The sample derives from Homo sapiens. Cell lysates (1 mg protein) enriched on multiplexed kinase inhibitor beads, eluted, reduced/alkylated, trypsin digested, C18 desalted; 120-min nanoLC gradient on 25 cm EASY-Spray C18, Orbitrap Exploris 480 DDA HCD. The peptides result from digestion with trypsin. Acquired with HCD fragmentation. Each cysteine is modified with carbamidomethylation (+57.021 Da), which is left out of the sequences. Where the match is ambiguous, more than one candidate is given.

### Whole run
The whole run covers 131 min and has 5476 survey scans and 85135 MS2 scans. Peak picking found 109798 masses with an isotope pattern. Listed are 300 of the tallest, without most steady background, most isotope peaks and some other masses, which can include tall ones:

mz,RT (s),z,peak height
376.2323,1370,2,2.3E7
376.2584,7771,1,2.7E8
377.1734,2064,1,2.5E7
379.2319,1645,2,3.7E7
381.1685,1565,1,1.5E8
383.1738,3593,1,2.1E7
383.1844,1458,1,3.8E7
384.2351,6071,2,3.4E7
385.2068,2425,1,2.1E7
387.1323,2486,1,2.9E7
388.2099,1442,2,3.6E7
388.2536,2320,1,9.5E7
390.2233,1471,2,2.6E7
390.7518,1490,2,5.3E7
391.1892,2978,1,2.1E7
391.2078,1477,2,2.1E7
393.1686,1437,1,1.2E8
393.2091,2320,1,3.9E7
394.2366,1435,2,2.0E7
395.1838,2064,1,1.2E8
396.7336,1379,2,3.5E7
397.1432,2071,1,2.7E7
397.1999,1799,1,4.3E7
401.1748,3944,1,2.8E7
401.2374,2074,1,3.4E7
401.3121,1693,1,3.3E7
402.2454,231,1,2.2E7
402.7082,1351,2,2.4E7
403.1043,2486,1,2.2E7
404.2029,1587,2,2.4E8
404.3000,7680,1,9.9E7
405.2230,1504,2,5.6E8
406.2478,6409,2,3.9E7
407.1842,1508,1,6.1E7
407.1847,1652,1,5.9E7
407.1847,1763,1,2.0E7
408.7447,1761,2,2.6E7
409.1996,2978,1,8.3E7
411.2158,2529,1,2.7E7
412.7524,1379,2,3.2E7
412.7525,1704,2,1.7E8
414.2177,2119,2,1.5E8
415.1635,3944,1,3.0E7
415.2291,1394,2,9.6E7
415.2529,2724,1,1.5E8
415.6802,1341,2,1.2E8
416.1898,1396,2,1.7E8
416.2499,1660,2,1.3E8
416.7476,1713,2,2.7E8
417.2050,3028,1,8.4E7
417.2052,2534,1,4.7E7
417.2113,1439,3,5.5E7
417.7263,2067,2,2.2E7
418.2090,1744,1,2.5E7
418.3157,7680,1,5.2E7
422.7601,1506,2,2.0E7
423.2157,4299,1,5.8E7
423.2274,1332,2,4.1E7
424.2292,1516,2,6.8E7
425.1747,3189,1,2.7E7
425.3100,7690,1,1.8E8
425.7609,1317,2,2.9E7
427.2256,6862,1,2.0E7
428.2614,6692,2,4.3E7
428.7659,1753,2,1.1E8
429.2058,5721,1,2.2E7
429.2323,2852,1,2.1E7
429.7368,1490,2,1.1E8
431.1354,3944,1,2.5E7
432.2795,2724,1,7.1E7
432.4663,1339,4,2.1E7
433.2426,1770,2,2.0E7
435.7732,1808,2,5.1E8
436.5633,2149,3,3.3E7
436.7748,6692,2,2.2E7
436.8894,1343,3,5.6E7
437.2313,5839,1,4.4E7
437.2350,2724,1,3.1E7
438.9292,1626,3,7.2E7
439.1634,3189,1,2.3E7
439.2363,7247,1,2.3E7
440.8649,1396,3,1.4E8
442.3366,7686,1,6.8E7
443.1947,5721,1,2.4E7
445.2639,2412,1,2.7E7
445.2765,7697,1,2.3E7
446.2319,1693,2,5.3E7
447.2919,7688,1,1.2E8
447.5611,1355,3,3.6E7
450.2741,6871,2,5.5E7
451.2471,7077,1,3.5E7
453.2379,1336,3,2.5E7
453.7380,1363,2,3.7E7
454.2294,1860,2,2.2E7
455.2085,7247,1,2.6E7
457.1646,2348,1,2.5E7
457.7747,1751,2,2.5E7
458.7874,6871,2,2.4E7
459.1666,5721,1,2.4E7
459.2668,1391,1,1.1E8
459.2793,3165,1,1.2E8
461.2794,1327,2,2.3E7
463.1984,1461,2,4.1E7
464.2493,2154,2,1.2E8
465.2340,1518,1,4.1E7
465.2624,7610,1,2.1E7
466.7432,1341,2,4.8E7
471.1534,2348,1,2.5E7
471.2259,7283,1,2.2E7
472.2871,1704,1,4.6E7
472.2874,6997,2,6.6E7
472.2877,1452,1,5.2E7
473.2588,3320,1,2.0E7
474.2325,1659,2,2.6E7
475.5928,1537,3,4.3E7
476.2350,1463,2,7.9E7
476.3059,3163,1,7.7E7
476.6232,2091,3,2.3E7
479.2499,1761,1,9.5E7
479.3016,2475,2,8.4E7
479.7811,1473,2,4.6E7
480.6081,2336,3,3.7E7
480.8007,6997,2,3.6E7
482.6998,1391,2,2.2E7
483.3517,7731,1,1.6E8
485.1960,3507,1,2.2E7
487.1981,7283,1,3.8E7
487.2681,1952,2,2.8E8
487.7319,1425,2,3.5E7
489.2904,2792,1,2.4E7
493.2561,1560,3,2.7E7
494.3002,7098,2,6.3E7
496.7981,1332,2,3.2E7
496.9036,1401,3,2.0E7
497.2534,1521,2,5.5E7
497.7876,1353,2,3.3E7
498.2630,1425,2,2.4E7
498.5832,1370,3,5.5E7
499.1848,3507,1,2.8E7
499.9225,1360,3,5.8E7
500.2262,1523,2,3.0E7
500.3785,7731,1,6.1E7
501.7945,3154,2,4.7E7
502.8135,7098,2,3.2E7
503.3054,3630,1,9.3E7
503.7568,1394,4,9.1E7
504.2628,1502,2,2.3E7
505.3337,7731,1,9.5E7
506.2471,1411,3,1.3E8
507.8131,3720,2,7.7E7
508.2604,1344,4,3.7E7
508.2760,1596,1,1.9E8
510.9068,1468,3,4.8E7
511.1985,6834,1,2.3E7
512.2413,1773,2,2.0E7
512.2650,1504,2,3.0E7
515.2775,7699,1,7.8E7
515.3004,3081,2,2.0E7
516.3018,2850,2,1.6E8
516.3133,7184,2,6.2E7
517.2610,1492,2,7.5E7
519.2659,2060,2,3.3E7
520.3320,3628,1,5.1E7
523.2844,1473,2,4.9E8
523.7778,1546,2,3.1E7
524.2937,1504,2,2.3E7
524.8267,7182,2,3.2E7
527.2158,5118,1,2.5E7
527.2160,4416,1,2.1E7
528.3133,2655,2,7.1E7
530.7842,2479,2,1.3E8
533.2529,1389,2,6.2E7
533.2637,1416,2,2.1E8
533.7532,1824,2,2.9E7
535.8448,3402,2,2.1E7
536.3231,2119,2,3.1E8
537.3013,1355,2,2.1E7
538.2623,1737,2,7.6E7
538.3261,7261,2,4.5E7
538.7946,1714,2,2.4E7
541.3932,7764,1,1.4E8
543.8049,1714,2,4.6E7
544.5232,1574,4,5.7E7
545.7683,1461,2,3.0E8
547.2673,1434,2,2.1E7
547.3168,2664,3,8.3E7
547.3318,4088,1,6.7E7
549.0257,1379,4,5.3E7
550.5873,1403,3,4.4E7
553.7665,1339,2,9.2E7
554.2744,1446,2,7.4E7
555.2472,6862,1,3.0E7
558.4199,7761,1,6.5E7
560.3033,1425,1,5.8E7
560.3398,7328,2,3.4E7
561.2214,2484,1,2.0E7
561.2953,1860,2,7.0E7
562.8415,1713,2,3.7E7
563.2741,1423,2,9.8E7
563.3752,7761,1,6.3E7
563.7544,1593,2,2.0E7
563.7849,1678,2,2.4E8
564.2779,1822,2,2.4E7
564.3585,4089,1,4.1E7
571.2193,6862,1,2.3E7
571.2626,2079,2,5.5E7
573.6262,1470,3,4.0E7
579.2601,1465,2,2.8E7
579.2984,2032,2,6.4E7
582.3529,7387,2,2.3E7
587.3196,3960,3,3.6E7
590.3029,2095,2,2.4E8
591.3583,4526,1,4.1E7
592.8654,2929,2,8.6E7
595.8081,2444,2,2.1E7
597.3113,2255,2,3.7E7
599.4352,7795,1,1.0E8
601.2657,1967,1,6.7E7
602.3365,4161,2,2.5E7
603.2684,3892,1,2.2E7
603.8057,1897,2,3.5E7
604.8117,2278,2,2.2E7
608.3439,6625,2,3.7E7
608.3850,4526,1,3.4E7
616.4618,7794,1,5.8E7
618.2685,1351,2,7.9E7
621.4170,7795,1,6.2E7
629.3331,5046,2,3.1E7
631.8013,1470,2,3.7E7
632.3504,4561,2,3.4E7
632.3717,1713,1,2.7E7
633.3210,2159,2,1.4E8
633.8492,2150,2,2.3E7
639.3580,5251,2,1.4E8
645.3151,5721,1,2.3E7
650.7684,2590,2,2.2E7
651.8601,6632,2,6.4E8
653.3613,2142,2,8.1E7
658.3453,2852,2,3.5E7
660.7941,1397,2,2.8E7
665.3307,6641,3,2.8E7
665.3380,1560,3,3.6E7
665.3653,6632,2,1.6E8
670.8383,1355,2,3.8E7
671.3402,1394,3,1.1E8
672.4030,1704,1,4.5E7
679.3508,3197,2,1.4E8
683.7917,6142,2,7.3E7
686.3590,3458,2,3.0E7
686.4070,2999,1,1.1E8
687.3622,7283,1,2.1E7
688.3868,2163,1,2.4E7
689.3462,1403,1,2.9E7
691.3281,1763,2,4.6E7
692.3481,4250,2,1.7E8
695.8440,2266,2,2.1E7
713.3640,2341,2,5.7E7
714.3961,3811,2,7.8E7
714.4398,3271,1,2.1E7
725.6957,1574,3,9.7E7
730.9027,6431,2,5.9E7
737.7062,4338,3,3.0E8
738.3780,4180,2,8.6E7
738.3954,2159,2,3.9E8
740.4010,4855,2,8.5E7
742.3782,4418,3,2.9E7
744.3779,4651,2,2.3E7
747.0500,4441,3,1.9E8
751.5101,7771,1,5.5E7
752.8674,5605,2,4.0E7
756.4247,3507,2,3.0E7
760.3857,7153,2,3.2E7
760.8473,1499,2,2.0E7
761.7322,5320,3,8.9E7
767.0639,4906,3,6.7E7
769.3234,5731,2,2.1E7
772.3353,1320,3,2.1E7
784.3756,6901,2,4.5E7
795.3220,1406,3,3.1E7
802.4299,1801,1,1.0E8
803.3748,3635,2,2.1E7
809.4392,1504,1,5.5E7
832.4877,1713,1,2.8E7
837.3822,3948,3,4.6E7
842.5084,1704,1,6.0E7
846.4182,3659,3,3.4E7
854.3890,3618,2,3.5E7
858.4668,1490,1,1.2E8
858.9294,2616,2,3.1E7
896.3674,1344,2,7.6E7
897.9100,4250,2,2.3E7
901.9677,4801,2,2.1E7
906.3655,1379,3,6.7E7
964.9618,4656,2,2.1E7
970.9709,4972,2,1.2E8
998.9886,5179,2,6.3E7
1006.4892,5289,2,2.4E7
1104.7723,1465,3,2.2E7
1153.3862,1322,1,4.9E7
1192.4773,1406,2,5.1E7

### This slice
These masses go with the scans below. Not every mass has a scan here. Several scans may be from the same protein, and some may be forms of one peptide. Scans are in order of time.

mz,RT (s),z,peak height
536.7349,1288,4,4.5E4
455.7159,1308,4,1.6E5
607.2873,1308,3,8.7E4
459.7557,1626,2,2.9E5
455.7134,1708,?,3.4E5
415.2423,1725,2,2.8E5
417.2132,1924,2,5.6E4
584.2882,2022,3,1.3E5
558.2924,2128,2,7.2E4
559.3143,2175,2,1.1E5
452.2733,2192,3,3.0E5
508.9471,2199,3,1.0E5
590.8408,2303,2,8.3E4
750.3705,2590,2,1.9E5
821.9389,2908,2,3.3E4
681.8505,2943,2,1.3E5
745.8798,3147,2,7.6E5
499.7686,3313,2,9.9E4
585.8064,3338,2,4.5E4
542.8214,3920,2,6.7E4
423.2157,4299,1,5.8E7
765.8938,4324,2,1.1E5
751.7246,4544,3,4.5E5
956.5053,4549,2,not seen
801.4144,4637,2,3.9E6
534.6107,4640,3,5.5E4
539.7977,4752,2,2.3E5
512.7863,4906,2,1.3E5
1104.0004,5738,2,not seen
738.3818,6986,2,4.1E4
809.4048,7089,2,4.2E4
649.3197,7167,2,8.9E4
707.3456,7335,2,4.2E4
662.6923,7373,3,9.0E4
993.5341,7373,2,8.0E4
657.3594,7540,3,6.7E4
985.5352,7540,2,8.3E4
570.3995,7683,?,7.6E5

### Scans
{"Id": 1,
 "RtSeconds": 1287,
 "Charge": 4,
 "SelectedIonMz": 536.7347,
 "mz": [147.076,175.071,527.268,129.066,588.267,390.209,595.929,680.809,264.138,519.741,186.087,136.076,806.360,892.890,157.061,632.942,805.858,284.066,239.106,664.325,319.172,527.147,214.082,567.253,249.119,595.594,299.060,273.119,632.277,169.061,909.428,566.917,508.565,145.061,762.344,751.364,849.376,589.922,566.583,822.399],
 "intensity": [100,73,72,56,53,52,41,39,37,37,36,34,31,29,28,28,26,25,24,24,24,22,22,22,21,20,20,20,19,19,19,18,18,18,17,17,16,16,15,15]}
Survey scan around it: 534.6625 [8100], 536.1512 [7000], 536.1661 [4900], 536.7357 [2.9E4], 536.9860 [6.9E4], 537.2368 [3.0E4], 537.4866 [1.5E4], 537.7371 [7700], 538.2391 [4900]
Assignment: SSGQSSSYGQHESASHHASGR (prob. 99%)
Labelled peaks:
136.076 → immonium Y
145.061 → int. SG
147.076 → a2
157.061 → b2-H2O
175.071 → b2
186.087 → int. GQ
214.082 → b3-H2O
264.138 → y5^2
273.119 → int. SGQ
319.172 → y3
390.209 → y4
508.565 → y14^3
519.741 → y10^2
527.268 → y5
566.583 → y16^3
566.917 → y16^3 iso1
567.253 → y16^3 iso2
588.267 → y11^2
595.594 → y17^3
595.929 → y17^3 iso1
664.325 → y6
680.809 → y13^2
751.364 → y7
762.344 → y14^2
805.858 → y15^2
806.360 → y15^2 iso1
822.399 → y8
849.376 → y16^2
892.890 → y17^2
909.428 → y9

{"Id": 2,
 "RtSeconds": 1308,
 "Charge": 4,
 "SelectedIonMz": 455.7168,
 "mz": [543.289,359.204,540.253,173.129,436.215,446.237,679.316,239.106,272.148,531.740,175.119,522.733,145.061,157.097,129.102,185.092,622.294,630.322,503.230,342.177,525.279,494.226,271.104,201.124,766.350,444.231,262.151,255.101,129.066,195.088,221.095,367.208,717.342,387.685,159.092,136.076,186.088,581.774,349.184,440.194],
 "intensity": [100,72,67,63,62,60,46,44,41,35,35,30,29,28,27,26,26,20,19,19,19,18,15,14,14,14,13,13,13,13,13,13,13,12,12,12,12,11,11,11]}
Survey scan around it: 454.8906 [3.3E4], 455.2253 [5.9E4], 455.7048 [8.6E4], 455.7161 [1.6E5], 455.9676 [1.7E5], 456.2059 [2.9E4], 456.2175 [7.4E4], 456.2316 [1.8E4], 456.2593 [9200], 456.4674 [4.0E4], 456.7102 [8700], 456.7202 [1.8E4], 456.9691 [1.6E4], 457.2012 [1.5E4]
Assignment: SLGHGQHGSGSGQSPSPSR (prob. 99%)
Labelled peaks:
145.061 → int. GS
157.097 → int. SP-CO
173.129 → a2
175.119 → y1
185.092 → int. SP
186.088 → int. GQ
195.088 → int. GH
201.124 → b2
262.151 → y2
272.148 → y5^2
342.177 → y3-NH3
359.204 → y3
387.685 → b8^2
446.237 → y4
494.226 → b11-H2O^2
503.230 → b11^2
522.733 → b12-H2O^2
525.279 → y5-H2O
531.740 → b12^2
543.289 → y5
630.322 → y6
717.342 → b7

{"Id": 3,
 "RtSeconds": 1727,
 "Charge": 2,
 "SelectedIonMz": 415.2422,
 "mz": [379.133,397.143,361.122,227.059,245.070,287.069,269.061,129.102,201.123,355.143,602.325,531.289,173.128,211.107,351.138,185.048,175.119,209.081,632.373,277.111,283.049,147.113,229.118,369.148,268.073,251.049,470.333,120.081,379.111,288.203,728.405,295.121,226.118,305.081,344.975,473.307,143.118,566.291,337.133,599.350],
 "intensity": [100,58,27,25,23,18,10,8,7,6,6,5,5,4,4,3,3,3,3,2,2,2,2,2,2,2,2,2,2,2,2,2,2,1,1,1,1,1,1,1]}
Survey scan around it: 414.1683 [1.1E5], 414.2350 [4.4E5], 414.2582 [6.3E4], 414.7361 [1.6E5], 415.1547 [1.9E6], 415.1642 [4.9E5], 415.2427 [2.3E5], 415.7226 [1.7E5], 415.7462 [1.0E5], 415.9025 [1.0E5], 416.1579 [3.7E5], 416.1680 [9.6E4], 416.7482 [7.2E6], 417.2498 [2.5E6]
Assignment: QDLLNVK (prob. 35%)
Labelled peaks:
129.102 → y1-H2O
147.113 → y1
473.307 → y4
566.291 → b5-H2O

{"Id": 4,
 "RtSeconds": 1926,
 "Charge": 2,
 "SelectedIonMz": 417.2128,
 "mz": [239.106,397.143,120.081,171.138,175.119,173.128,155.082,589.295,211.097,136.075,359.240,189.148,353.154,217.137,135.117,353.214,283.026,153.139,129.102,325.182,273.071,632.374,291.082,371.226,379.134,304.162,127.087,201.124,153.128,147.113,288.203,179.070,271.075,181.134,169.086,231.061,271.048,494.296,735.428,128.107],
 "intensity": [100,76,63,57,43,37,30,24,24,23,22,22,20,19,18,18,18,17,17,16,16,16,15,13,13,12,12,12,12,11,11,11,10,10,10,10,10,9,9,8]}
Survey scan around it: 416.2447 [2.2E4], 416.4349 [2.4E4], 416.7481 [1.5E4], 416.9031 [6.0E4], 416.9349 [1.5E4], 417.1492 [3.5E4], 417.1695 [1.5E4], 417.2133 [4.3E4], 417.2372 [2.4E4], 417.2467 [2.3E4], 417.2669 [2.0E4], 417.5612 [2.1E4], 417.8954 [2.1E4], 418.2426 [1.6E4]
Assignment: MLGLDER (prob. 45%)
Labelled peaks:
175.119 → y1
217.137 → a2
304.162 → y2
589.295 → y5

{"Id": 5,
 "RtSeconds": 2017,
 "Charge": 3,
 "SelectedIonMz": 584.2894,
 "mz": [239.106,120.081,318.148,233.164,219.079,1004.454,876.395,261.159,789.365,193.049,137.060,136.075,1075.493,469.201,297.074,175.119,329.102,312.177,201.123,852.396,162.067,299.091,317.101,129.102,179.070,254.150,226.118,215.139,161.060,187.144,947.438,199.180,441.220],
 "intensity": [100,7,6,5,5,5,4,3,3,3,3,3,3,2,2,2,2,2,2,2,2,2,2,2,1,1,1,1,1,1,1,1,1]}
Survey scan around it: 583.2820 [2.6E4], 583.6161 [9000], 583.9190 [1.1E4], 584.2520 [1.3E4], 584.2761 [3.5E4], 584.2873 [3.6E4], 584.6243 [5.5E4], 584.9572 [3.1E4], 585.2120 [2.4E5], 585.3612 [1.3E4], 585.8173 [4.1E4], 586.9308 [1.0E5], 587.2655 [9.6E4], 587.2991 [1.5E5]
Assignment: LFLNSTAGASGGAYEHR (prob. 99%)
Labelled peaks:
120.081 → immonium F
136.075 → immonium Y
175.119 → y1
233.164 → a2
261.159 → b2
312.177 → y2
441.220 → y3
789.365 → y7
876.395 → y8
947.438 → y9
1004.454 → y10
1075.493 → y11

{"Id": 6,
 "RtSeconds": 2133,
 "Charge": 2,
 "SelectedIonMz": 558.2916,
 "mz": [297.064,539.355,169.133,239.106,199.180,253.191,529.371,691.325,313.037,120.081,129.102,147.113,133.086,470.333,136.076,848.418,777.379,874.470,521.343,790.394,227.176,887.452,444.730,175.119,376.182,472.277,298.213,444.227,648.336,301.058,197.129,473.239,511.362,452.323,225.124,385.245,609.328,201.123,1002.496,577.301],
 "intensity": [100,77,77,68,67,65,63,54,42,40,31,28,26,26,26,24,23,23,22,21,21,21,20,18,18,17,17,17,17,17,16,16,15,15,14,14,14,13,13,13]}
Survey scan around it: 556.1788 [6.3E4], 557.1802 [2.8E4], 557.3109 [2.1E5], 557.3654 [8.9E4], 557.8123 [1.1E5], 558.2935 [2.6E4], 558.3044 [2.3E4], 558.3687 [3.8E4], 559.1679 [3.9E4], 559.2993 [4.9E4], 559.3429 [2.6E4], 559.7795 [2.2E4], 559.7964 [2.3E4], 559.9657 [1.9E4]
Assignment: LGPAEAGMLEK (prob. 90%)
Labelled peaks:
129.102 → y1-H2O
147.113 → y1
473.239 → y9^2
577.301 → y5
648.336 → y6
777.379 → y7
848.418 → y8
1002.496 → y10

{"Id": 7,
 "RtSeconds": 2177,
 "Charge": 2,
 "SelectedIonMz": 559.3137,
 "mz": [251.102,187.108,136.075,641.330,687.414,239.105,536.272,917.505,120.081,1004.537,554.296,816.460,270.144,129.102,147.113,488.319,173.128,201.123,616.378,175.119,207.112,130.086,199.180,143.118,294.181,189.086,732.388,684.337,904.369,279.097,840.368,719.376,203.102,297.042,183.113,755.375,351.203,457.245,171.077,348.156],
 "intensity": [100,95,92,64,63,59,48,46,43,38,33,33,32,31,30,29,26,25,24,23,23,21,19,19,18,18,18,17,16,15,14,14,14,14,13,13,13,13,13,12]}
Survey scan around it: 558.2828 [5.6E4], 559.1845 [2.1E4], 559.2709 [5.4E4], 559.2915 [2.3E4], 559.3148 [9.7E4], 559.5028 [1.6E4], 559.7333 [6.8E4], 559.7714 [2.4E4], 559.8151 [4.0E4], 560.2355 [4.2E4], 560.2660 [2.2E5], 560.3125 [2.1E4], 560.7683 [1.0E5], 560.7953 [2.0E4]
Assignment: LSTEAQSLLR (prob. 99%)
Labelled peaks:
173.128 → a2
175.119 → y1
183.113 → b2-H2O
201.123 → b2
488.319 → y4
616.378 → y5
687.414 → y6
816.460 → y7
917.505 → y8
1004.537 → y9

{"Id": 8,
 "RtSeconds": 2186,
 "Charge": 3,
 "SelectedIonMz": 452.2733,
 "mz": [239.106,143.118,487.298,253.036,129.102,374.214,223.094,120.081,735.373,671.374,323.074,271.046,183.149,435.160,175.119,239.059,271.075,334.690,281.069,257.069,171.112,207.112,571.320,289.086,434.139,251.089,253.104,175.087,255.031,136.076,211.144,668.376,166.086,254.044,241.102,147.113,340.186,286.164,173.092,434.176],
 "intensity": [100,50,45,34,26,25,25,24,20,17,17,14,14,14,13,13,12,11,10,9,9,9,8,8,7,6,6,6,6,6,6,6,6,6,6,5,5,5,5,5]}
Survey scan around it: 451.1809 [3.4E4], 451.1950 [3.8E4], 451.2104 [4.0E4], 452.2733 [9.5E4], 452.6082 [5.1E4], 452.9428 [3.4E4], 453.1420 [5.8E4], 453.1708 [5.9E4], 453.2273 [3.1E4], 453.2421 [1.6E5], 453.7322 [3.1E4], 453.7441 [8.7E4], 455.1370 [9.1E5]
Assignment: LKPIESSILAQR (prob. 70%)
Labelled peaks:
175.119 → y1
374.214 → y3
487.298 → y4

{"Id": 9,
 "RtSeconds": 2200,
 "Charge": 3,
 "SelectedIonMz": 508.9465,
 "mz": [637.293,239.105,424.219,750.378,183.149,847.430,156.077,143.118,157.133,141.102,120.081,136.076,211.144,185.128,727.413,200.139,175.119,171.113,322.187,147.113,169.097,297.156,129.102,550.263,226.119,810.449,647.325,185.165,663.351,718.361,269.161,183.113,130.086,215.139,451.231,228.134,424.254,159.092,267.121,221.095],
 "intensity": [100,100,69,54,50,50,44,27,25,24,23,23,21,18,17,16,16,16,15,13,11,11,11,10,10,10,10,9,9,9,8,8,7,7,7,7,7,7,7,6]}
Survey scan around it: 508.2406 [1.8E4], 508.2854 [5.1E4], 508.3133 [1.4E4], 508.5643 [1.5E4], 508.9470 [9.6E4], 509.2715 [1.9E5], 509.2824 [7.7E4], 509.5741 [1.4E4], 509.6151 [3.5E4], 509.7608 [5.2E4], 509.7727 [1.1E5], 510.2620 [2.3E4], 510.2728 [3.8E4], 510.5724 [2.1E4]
Assignment: APQAPLHSVVQQLH (prob. 70%)
Labelled peaks:
141.102 → a2
156.077 → y1
169.097 → b2
269.161 → y2
297.156 → b3
810.449 → y7

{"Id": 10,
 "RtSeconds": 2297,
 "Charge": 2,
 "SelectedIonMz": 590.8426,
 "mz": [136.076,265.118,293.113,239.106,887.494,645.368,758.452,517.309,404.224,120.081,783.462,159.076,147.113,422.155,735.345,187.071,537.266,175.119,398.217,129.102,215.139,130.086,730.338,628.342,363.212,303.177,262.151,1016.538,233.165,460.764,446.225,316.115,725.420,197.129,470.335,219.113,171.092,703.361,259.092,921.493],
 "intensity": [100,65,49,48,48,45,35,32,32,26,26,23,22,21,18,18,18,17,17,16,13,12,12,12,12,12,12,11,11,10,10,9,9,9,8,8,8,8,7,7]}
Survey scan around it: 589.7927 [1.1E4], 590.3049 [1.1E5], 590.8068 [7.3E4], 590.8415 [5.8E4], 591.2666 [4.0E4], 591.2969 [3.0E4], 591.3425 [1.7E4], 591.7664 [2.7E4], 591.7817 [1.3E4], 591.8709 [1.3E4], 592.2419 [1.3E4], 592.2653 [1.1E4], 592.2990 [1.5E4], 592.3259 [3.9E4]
Assignment: FIHPDTPIIK (prob. 99%)
Labelled peaks:
120.081 → immonium F
129.102 → y1-H2O
130.086 → y1-NH3
147.113 → y1
233.165 → a2
398.217 → b3
460.764 → y8^2
470.335 → y4
517.309 → y9^2
783.462 → y7
921.493 → b8

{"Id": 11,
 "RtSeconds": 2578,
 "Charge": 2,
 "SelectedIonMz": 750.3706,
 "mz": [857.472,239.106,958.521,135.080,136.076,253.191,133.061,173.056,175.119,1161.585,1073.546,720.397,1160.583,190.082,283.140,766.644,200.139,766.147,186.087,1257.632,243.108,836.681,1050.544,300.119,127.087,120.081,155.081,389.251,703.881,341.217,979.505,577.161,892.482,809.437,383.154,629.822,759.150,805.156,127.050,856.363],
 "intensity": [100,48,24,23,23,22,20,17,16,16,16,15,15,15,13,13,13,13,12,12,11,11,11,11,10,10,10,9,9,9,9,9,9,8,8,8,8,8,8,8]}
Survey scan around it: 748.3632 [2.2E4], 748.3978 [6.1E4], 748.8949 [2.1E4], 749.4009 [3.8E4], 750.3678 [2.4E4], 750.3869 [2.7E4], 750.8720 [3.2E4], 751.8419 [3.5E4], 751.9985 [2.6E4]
Assignment: ANGPSDTPEEILTR (prob. 99%)
Labelled peaks:
175.119 → y1
186.087 → b2
243.108 → b3
300.119 → int. PSD
389.251 → y3
857.472 → y7
958.521 → y8
1073.546 → y9
1160.583 → y10
1161.585 → y10 iso1
1257.632 → y11

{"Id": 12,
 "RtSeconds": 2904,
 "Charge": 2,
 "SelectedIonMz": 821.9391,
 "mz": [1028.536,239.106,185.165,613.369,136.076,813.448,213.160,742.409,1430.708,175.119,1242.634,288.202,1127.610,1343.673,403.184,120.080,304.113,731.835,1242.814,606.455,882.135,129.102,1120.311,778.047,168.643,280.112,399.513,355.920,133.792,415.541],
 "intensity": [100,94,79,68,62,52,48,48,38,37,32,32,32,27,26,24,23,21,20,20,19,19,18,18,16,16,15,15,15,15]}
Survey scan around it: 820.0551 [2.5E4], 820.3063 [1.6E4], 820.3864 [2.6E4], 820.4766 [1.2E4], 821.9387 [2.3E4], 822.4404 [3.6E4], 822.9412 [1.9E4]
Assignment: IVSTDVSQAEPVEIR (prob. 99%)
Labelled peaks:
175.119 → y1
185.165 → a2
213.160 → b2
288.202 → y2
304.113 → int. STD
403.184 → int. VSTD
613.369 → y5
742.409 → y6
813.448 → y7
1028.536 → y9
1127.610 → y10
1242.634 → y11
1343.673 → y12
1430.708 → y13

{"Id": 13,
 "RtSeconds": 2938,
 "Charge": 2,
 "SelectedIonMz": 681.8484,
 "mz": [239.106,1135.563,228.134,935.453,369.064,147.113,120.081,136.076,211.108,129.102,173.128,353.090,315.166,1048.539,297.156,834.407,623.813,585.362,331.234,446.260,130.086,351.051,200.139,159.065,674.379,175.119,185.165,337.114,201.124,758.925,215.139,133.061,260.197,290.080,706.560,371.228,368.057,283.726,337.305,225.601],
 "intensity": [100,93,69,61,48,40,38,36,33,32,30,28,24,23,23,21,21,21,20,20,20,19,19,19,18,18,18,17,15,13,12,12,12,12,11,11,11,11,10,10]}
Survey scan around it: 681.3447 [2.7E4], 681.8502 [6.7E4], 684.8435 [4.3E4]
Assignment: VQSLTCEVDALK (prob. 99%)
Labelled peaks:
129.102 → y1-H2O
130.086 → y1-NH3
147.113 → y1
173.128 → int. SL-CO
200.139 → a2
201.124 → int. SL
211.108 → b2-NH3
215.139 → int. LT
228.134 → b2
260.197 → y2
290.080 → int. CE
297.156 → b3-H2O
315.166 → b3
331.234 → y3
446.260 → y4
674.379 → y6
834.407 → y7
935.453 → y8
1048.539 → y9
1135.563 → y10

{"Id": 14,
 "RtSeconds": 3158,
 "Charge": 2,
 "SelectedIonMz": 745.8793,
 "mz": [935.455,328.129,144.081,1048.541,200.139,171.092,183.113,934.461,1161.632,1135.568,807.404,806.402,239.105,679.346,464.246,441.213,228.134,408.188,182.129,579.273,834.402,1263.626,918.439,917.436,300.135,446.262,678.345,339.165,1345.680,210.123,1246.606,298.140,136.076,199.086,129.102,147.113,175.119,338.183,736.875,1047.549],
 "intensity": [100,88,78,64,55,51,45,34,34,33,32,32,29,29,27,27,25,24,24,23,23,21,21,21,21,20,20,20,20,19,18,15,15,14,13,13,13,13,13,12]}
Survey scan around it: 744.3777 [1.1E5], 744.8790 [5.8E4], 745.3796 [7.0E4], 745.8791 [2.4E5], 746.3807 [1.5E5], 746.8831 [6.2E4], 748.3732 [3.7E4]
Relative to scan 13, the neutral mass is about 128.06 Da heavier. Shared peaks include scan 13's y1, y4, y7, y8, y9 and y10.
Assignment: QVQSLTCEVDALK (prob. 99%)
Labelled peaks:
129.102 → y1-H2O
147.113 → y1
200.139 → a2
210.123 → b2-H2O
228.134 → b2
338.183 → b3-H2O
339.165 → b3-NH3
446.262 → y4
736.875 → prec-H2O^2
834.402 → y7
917.436 → y8-H2O
918.439 → y8-H2O iso1
935.455 → y8
1048.541 → y9
1135.568 → y10
1246.606 → y11-NH3
1263.626 → y11
1345.680 → y12-NH3

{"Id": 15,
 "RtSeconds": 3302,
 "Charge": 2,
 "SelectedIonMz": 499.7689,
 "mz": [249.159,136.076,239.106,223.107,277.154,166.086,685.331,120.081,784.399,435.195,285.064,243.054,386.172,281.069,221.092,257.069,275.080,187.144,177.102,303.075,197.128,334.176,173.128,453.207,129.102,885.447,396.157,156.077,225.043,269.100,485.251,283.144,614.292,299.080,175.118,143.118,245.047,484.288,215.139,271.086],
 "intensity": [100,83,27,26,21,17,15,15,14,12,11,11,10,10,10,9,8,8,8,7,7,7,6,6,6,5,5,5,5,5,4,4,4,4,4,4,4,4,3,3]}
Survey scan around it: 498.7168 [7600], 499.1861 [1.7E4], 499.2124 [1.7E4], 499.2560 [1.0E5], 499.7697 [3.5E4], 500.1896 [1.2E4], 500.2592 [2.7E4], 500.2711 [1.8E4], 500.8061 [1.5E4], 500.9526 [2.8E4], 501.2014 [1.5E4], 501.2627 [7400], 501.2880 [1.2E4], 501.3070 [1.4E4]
Assignment: LTVAEYFR (prob. 95%)
Labelled peaks:
120.081 → immonium F
136.076 → immonium Y
175.118 → y1
187.144 → a2
197.128 → b2-H2O
215.139 → b2
485.251 → y3
614.292 → y4
685.331 → y5
784.399 → y6
885.447 → y7

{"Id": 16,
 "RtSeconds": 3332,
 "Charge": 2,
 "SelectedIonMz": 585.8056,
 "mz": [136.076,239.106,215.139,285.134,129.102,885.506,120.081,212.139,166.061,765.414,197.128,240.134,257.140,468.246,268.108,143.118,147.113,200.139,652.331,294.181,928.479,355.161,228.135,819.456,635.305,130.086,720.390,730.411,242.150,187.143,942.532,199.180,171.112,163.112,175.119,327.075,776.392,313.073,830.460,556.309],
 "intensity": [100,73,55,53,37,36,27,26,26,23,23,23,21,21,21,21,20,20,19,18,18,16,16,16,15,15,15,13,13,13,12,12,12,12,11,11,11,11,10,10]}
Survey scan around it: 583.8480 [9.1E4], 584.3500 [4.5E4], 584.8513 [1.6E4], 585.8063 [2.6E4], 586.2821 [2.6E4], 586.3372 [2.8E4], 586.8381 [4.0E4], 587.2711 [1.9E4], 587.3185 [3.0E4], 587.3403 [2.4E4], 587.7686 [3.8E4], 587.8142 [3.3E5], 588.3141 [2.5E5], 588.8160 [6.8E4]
Assignment: ELYLQETFK (prob. 99%)
Labelled peaks:
120.081 → immonium F
129.102 → y1-H2O
130.086 → y1-NH3
136.076 → immonium Y
147.113 → y1
215.139 → a2
294.181 → y2
635.305 → y5-NH3
652.331 → y5
765.414 → y6
928.479 → y7

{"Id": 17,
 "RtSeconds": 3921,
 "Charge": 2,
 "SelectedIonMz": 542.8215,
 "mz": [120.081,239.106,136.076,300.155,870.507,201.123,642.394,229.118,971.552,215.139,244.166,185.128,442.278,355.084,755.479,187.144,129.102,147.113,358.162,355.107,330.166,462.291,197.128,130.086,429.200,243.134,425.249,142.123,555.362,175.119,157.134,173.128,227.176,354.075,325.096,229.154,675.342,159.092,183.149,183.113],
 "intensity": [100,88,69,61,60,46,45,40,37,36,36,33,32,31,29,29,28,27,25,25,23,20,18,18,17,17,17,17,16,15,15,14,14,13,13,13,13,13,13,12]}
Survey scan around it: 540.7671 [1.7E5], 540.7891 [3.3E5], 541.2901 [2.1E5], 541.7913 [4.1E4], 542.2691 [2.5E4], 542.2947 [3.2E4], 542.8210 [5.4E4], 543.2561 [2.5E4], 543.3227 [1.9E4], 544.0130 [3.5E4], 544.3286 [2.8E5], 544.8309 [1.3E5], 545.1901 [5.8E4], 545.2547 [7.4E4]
Assignment: ITDLSLPLGR (prob. 99%)
Labelled peaks:
175.119 → y1
187.144 → a2
197.128 → b2-H2O
215.139 → b2
330.166 → b3
425.249 → y4-NH3
442.278 → y4
555.362 → y5
642.394 → y6
755.479 → y7
870.507 → y8
971.552 → y9

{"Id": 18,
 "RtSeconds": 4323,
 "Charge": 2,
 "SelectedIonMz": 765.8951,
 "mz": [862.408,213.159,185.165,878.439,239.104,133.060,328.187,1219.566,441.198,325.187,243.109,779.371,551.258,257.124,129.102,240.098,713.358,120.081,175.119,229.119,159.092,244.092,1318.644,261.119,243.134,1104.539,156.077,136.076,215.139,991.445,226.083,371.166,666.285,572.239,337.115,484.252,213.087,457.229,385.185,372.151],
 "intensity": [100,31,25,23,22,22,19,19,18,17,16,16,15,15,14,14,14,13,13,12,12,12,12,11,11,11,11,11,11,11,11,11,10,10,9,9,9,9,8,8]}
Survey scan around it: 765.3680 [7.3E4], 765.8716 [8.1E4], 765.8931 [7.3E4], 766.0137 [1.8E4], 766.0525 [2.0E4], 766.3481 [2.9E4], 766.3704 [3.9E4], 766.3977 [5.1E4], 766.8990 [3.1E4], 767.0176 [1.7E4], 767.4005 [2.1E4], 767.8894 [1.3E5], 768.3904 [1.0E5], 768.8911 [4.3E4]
Assignment: VLVDLEPGTMDSVR (prob. 90%)
Labelled peaks:
175.119 → y1
185.165 → a2
213.159 → b2
328.187 → int. LVD
457.229 → int. VDLE
862.408 → y8
991.445 → y9
1104.539 → y10
1219.566 → y11
1318.644 → y12

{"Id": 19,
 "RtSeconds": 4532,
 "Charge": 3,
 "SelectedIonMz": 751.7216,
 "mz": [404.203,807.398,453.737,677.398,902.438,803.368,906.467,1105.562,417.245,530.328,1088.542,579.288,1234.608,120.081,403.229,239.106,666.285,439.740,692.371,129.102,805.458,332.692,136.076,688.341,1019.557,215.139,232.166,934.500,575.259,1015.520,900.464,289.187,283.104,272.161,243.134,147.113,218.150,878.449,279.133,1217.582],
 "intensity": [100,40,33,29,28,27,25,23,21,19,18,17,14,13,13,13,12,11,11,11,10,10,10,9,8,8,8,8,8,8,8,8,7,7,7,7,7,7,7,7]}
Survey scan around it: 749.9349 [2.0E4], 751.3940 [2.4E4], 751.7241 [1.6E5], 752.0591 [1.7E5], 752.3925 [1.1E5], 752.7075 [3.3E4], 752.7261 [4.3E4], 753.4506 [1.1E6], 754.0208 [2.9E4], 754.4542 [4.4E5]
Assignment: KEYASLIELTTQSLSELEAQ (prob. 60%)
Labelled peaks:
136.076 → immonium Y
403.229 → b7^2
579.288 → b5
692.371 → b6
805.458 → b7
934.500 → b8
1105.562 → y10

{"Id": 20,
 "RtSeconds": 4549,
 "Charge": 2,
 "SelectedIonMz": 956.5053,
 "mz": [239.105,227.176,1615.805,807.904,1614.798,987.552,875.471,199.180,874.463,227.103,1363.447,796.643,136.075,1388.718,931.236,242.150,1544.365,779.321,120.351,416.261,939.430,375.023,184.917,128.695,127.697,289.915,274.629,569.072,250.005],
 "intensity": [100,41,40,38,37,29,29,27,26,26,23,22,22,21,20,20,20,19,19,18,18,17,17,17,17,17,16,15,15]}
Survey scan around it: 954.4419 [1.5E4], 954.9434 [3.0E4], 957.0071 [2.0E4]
Assignment: LIAPETGENLSLEEGIAR (prob. 90%)
Labelled peaks:
199.180 → a2
227.176 → b2
242.150 → int. GIA
416.261 → y4
807.904 → y15^2
874.463 → y8
875.471 → y8 iso1
987.552 → y9
1388.718 → y13
1614.798 → y15
1615.805 → y15 iso1

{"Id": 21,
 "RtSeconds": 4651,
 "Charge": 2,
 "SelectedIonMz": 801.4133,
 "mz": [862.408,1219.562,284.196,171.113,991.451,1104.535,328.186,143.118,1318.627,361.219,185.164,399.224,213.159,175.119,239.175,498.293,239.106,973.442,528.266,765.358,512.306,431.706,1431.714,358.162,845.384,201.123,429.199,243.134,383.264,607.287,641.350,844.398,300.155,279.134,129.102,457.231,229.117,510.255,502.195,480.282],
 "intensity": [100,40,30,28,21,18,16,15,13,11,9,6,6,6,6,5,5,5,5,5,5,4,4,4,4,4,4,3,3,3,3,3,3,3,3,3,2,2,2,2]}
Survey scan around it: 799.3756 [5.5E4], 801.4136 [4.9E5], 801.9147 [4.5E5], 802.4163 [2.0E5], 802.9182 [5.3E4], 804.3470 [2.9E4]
Relative to scan 18, this peptide measures about 71.04 Da heavier. The peaks in common include that scan's y1, y8, y9, y10, y11 and y12. Moved by the same mass: scan 18's b2 to 284.196 (b3 here).
Assignment: AVLVDLEPGTMDSVR (prob. 99%)
Labelled peaks:
143.118 → a2
171.113 → b2
175.119 → y1
185.164 → int. VL-CO
201.123 → int. DL-CO
213.159 → int. VL
229.117 → int. DL
243.134 → int. LE
284.196 → b3
328.186 → int. LVD
358.162 → int. DLE
361.219 → y3
383.264 → b4
431.706 → y8^2
457.231 → int. VDLE
480.282 → b5-H2O
498.293 → b5
502.195 → int. PGTMD
607.287 → y5
765.358 → y7
844.398 → y8-H2O
845.384 → y8-NH3
862.408 → y8
973.442 → y9-H2O
991.451 → y9
1104.535 → y10
1219.562 → y11
1318.627 → y12
1431.714 → y13

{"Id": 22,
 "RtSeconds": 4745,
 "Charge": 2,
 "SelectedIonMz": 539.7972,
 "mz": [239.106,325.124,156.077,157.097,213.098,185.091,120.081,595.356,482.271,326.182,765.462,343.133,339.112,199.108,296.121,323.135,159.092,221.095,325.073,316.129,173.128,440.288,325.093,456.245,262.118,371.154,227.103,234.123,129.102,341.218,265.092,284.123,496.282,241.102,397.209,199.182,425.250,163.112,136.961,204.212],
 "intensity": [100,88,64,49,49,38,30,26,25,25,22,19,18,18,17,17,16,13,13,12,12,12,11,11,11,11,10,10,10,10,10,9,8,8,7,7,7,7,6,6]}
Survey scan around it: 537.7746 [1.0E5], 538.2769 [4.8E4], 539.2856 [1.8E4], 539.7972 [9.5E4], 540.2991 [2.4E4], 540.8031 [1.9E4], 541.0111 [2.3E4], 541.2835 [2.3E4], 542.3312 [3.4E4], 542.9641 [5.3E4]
Assignment: SPEGLLGVLGH (prob. 99%)
Labelled peaks:
156.077 → y1
157.097 → a2
185.091 → b2
199.108 → int. PE-CO
213.098 → y2
227.103 → int. PE
284.123 → int. PEG
296.121 → b3-H2O
326.182 → y3
341.218 → int. GLLG
371.154 → b4
397.209 → int. PEGL
425.250 → y4
482.271 → y5
496.282 → y10^2
595.356 → y6
765.462 → y8

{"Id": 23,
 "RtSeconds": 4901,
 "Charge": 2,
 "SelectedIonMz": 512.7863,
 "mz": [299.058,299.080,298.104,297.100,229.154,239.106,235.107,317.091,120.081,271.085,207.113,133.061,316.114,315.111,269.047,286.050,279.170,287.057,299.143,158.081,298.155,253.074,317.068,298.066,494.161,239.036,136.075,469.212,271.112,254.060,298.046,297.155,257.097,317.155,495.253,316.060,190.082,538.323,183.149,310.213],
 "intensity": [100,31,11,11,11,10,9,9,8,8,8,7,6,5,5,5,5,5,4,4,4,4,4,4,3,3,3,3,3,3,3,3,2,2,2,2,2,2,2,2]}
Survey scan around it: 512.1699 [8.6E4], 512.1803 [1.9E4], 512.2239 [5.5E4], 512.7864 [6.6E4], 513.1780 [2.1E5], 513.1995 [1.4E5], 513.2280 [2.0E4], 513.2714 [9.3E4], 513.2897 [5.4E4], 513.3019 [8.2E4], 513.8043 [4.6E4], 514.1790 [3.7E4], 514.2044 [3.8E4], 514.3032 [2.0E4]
Assignment: LPVIDPISGN (prob. 65%)
Labelled peaks:
133.061 → y1
183.149 → a2
190.082 → y2
310.213 → b3
538.323 → b5

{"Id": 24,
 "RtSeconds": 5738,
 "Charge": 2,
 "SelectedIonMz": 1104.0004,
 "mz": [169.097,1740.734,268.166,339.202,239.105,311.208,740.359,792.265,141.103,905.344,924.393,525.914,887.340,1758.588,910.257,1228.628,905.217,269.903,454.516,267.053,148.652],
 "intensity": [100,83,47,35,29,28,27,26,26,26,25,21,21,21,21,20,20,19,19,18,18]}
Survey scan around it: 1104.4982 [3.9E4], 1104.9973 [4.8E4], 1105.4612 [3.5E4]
Assignment: PAVAQPDDTFYFDTEFTSR (prob. 90%)
Labelled peaks:
141.103 → a2
169.097 → b2
268.166 → b3
311.208 → a4
339.202 → b4
740.359 → y6
1740.734 → y14

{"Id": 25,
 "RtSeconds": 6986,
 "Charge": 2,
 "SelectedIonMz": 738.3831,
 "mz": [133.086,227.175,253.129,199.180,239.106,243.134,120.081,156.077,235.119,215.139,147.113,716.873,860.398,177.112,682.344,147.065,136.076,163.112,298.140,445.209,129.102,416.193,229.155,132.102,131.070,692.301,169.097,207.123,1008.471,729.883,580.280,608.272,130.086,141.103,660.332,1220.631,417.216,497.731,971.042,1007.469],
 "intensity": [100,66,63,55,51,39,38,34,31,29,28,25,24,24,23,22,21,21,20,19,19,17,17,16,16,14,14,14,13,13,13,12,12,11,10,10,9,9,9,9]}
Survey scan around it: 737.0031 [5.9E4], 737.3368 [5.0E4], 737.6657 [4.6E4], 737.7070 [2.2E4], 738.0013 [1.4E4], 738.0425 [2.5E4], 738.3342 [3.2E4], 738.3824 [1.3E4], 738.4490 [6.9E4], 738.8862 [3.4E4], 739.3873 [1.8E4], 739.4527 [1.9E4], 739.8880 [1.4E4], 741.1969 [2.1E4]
Assignment: LLLEFPAEFYPH (prob. 99%)
Labelled peaks:
120.081 → immonium F
136.076 → immonium Y
156.077 → y1
199.180 → a2
227.175 → b2
235.119 → y2-H2O
253.129 → y2
298.140 → int. PAE
416.193 → y3
445.209 → int. EFPA
608.272 → int. PAEFY
692.301 → y5
860.398 → y7
1007.469 → y8

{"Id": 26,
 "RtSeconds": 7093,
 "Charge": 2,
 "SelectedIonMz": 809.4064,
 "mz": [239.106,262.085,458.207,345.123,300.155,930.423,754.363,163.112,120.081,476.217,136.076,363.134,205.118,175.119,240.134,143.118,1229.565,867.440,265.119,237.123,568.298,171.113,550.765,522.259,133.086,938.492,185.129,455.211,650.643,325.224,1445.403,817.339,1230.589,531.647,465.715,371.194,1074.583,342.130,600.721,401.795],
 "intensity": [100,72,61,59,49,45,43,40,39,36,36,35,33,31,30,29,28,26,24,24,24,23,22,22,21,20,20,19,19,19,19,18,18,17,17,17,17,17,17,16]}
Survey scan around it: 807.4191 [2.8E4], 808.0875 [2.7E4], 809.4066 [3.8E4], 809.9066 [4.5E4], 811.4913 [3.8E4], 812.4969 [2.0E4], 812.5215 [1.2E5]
Assignment: NM[Oxidation]TIPEDILGEIAVS (prob. 99%)
Labelled peaks:
205.118 → y2
262.085 → b2
300.155 → int. LGE
342.130 → int. PED
345.123 → b3-H2O
363.134 → b3
371.194 → int. GEIA
455.211 → int. IPED
458.207 → b4-H2O
476.217 → b4
568.298 → int. PEDIL
817.339 → b7
930.423 → b8
1229.565 → b11

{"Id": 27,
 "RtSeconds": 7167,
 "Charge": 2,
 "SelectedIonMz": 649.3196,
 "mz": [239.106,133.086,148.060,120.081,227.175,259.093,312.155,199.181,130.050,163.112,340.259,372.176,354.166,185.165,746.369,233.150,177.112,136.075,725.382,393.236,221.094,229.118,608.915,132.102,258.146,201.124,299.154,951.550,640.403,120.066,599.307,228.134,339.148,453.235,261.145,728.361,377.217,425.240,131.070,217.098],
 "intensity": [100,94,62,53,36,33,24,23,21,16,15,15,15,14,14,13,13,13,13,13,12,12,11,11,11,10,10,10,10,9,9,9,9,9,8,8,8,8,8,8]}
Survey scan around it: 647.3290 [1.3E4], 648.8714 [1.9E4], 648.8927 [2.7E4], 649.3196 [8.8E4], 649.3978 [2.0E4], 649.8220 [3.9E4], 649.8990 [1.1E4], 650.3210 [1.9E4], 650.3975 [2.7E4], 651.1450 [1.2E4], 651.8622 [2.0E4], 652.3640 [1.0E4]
Assignment: EEIVQFFSGLE (prob. 99%)
Labelled peaks:
120.081 → immonium F
130.050 → y1-H2O
148.060 → y1
258.146 → int. SGL
259.093 → b2
261.145 → y2
354.166 → b3-H2O
372.176 → b3
453.235 → b4-H2O
599.307 → b5
728.361 → b6-H2O
746.369 → b6

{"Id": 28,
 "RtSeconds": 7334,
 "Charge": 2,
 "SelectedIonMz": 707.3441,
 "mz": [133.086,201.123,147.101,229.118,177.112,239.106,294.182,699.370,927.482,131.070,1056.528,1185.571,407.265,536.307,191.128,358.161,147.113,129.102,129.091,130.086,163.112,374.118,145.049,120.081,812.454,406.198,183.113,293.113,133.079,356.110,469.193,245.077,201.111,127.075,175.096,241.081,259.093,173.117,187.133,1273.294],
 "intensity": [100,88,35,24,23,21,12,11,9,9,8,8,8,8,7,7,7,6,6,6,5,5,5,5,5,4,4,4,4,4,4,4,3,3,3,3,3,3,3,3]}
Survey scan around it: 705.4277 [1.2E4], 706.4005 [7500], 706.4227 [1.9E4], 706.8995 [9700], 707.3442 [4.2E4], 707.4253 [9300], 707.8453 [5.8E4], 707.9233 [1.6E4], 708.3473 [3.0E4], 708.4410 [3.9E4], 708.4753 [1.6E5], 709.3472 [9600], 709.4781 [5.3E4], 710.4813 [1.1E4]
Assignment: DLEEDLYELFK (prob. 99%)
Labelled peaks:
120.081 → immonium F
129.102 → y1-H2O
130.086 → y1-NH3
147.113 → y1
201.123 → a2
229.118 → b2
241.081 → int. EE-H2O
245.077 → int. ED
259.093 → int. EE
293.113 → int. YE
294.182 → y2
356.110 → int. EED-H2O
358.161 → b3
374.118 → int. EED
406.198 → int. LYE
407.265 → y3
469.193 → b4-H2O
536.307 → y4
699.370 → y5
812.454 → y6
927.482 → y7
1056.528 → y8
1185.571 → y9

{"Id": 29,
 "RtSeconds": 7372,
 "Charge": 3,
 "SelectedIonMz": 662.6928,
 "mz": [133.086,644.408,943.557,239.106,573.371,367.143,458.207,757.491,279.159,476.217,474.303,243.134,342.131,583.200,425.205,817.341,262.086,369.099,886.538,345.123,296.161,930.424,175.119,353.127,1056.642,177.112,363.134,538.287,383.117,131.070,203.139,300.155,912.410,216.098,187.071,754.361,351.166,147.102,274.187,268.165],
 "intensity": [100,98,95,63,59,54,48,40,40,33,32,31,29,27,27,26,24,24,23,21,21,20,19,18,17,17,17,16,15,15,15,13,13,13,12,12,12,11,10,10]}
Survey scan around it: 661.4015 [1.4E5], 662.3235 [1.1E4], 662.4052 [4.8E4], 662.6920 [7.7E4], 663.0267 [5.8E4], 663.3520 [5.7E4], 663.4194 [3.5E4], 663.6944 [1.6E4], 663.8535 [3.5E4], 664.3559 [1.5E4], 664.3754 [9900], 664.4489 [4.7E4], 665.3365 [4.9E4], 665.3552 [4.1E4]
Against scan 26, the neutral mass is about 368.26 Da heavier. The peaks in common include scan 26's b2, b3, b4, b7 and b8. Shifted by that mass: that scan's y2 to 573.371 (y5 here).
Assignment: NM[Oxidation]TIPEDILGEIAVSIVR (prob. 99%)
Labelled peaks:
175.119 → y1
187.071 → int. GE
243.134 → int. EI
262.086 → b2
274.187 → y2
300.155 → int. LGE
342.131 → int. PED
345.123 → b3-H2O
363.134 → b3
458.207 → b4-H2O
474.303 → y4
476.217 → b4
573.371 → y5
644.408 → y6
757.491 → y7
817.341 → b7
886.538 → y8
912.410 → b8-H2O
930.424 → b8
943.557 → y9
1056.642 → y10

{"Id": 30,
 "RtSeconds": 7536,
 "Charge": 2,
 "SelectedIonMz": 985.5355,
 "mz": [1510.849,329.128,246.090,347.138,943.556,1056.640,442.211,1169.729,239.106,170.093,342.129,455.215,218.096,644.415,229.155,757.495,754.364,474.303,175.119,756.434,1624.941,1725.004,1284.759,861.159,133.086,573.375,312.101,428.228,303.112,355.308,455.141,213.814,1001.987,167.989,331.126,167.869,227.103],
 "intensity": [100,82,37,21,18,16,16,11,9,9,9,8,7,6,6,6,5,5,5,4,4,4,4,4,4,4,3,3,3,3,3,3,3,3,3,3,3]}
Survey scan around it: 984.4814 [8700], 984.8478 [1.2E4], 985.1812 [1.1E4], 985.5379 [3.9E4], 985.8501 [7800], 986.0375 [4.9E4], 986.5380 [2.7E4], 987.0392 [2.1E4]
Compared with scan 29, this peptide measures about 16.00 Da lighter. Recurring here: scan 29's y1, y4, y5, y6, y7, y9 and y10. Shifted by that mass: scan 29's b2 to 246.090, b3 to 347.138.
Assignment: NMTIPEDILGEIAVSIVR (prob. 99%)
Labelled peaks:
175.119 → y1
218.096 → a2
227.103 → int. PE
246.090 → b2
329.128 → b3-H2O
342.129 → int. PED
347.138 → b3
442.211 → b4-H2O
455.215 → int. IPED
474.303 → y4
573.375 → y5
644.415 → y6
757.495 → y7
943.556 → y9
1056.640 → y10
1169.729 → y11
1284.759 → y12
1510.849 → y14
1725.004 → y16

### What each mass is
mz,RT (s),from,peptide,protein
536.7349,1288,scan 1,SSGQSSSYGQHESASHHASGR,"HRNR, a contaminant"
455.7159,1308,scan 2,SLGHGQHGSGSGQSPSPSR,"HRNR, a contaminant"
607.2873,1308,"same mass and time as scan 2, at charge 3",SLGHGQHGSGSGQSPSPSR,"HRNR, a contaminant"
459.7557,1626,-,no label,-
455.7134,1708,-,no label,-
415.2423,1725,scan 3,QDLLNVK (only a guess),"VIM (or a close relative), if the peptide is right"
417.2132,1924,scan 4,MLGLDER (only a guess),"MED24, if the peptide is right"
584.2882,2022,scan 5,LFLNSTAGASGGAYEHR,HNRNPH1
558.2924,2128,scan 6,LGPAEAGMLEK,PRKAG2
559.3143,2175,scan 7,LSTEAQSLLR,RPS6KA1
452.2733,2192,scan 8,LKPIESSILAQR (uncertain),"RPS6KA1, if the peptide is right"
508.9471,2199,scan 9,APQAPLHSVVQQLH (uncertain),"RPS6KA1, if the peptide is right"
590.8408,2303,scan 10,FIHPDTPIIK,PRKAG2
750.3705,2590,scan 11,ANGPSDTPEEILTR,RPS6KA1
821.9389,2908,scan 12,IVSTDVSQAEPVEIR,MAP3K1
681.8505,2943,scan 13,VQSLTCEVDALK,VIM
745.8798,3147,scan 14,QVQSLTCEVDALK,VIM
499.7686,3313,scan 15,LTVAEYFR,ATP5F1B
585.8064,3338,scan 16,ELYLQETFK,PRKAG2
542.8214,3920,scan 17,ITDLSLPLGR,MED24
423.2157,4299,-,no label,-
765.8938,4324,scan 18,VLVDLEPGTMDSVR,TUBB4B (or a close relative)
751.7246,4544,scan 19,KEYASLIELTTQSLSELEAQ (uncertain),"SYNE1, if the peptide is right"
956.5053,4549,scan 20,LIAPETGENLSLEEGIAR,MACF1
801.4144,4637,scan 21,AVLVDLEPGTMDSVR,TUBB4B (or a close relative)
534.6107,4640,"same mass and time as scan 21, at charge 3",AVLVDLEPGTMDSVR,TUBB4B (or a close relative)
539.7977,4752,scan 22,SPEGLLGVLGH,MED24
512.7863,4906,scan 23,LPVIDPISGN (uncertain),"PRKAG2, if the peptide is right"
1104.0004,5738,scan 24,PAVAQPDDTFYFDTEFTSR,RPS6KA1
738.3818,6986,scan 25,LLLEFPAEFYPH,MAP3K1
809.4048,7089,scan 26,NM[Oxidation]TIPEDILGEIAVS,MAP2K3
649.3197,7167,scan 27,EEIVQFFSGLE,HNRNPH1 (or a close relative)
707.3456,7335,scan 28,DLEEDLYELFK,PI4K2A
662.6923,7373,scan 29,NM[Oxidation]TIPEDILGEIAVSIVR,MAP2K3
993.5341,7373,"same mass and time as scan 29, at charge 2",NM[Oxidation]TIPEDILGEIAVSIVR,MAP2K3
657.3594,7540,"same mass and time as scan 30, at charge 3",NMTIPEDILGEIAVSIVR,MAP2K3
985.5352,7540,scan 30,NMTIPEDILGEIAVSIVR,MAP2K3
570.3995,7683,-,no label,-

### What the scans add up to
- Scans 1 and 2: 2 peptides of Hornerin (HRNR, Q86YZ3), a common contaminant. These scans cover residues 860-880 and 993-1011 of its 2850 residues.
- Scans 5 and 27: 2 peptides of Heterogeneous nuclear ribonucleoprotein H (HNRNPH1, P31943). These scans cover residues 125-135 and 359-375 of its 449 residues. 1 of the peptides could also come from a close relative.
- Scans 6, 10 and 16: 3 peptides of 5'-AMP-activated protein kinase subunit gamma-2 (PRKAG2, Q9UGJ0). These scans cover residues 235-245, 351-359 and 438-447 of its 569 residues. Scan 23 may belong here too.
- Scans 7, 11 and 24: 3 peptides of Ribosomal protein S6 kinase alpha-1 (RPS6KA1, Q15418). These scans cover residues 285-294, 340-358 and 615-628 of its 735 residues. Scans 8 and 9 may belong here too.
- Scans 12 and 25: 2 peptides of Mitogen-activated protein kinase kinase kinase 1 (MAP3K1, Q13233). These scans cover residues 764-790 of its 1512 residues.
- Scans 13 and 14: 2 peptides of Vimentin (VIM, P08670). These scans cover residues 322-334 of its 466 residues. Scan 3 may belong here too.
- Scans 17 and 22: 2 peptides of Mediator of RNA polymerase II transcription subunit 24 (MED24, O75448). These scans cover residues 431-441 and 970-979 of its 989 residues. Scan 4 may belong here too.
- Scans 18 and 21: 2 peptides of Tubulin beta-4B chain (TUBB4B, P68371). These scans cover residues 63-77 of its 445 residues. Each could also come from a close relative.
- Scans 26, 29 and 30: 2 peptides of Dual specificity mitogen-activated protein kinase kinase 3 (MAP2K3, P46734). These scans cover residues 158-175 of its 347 residues.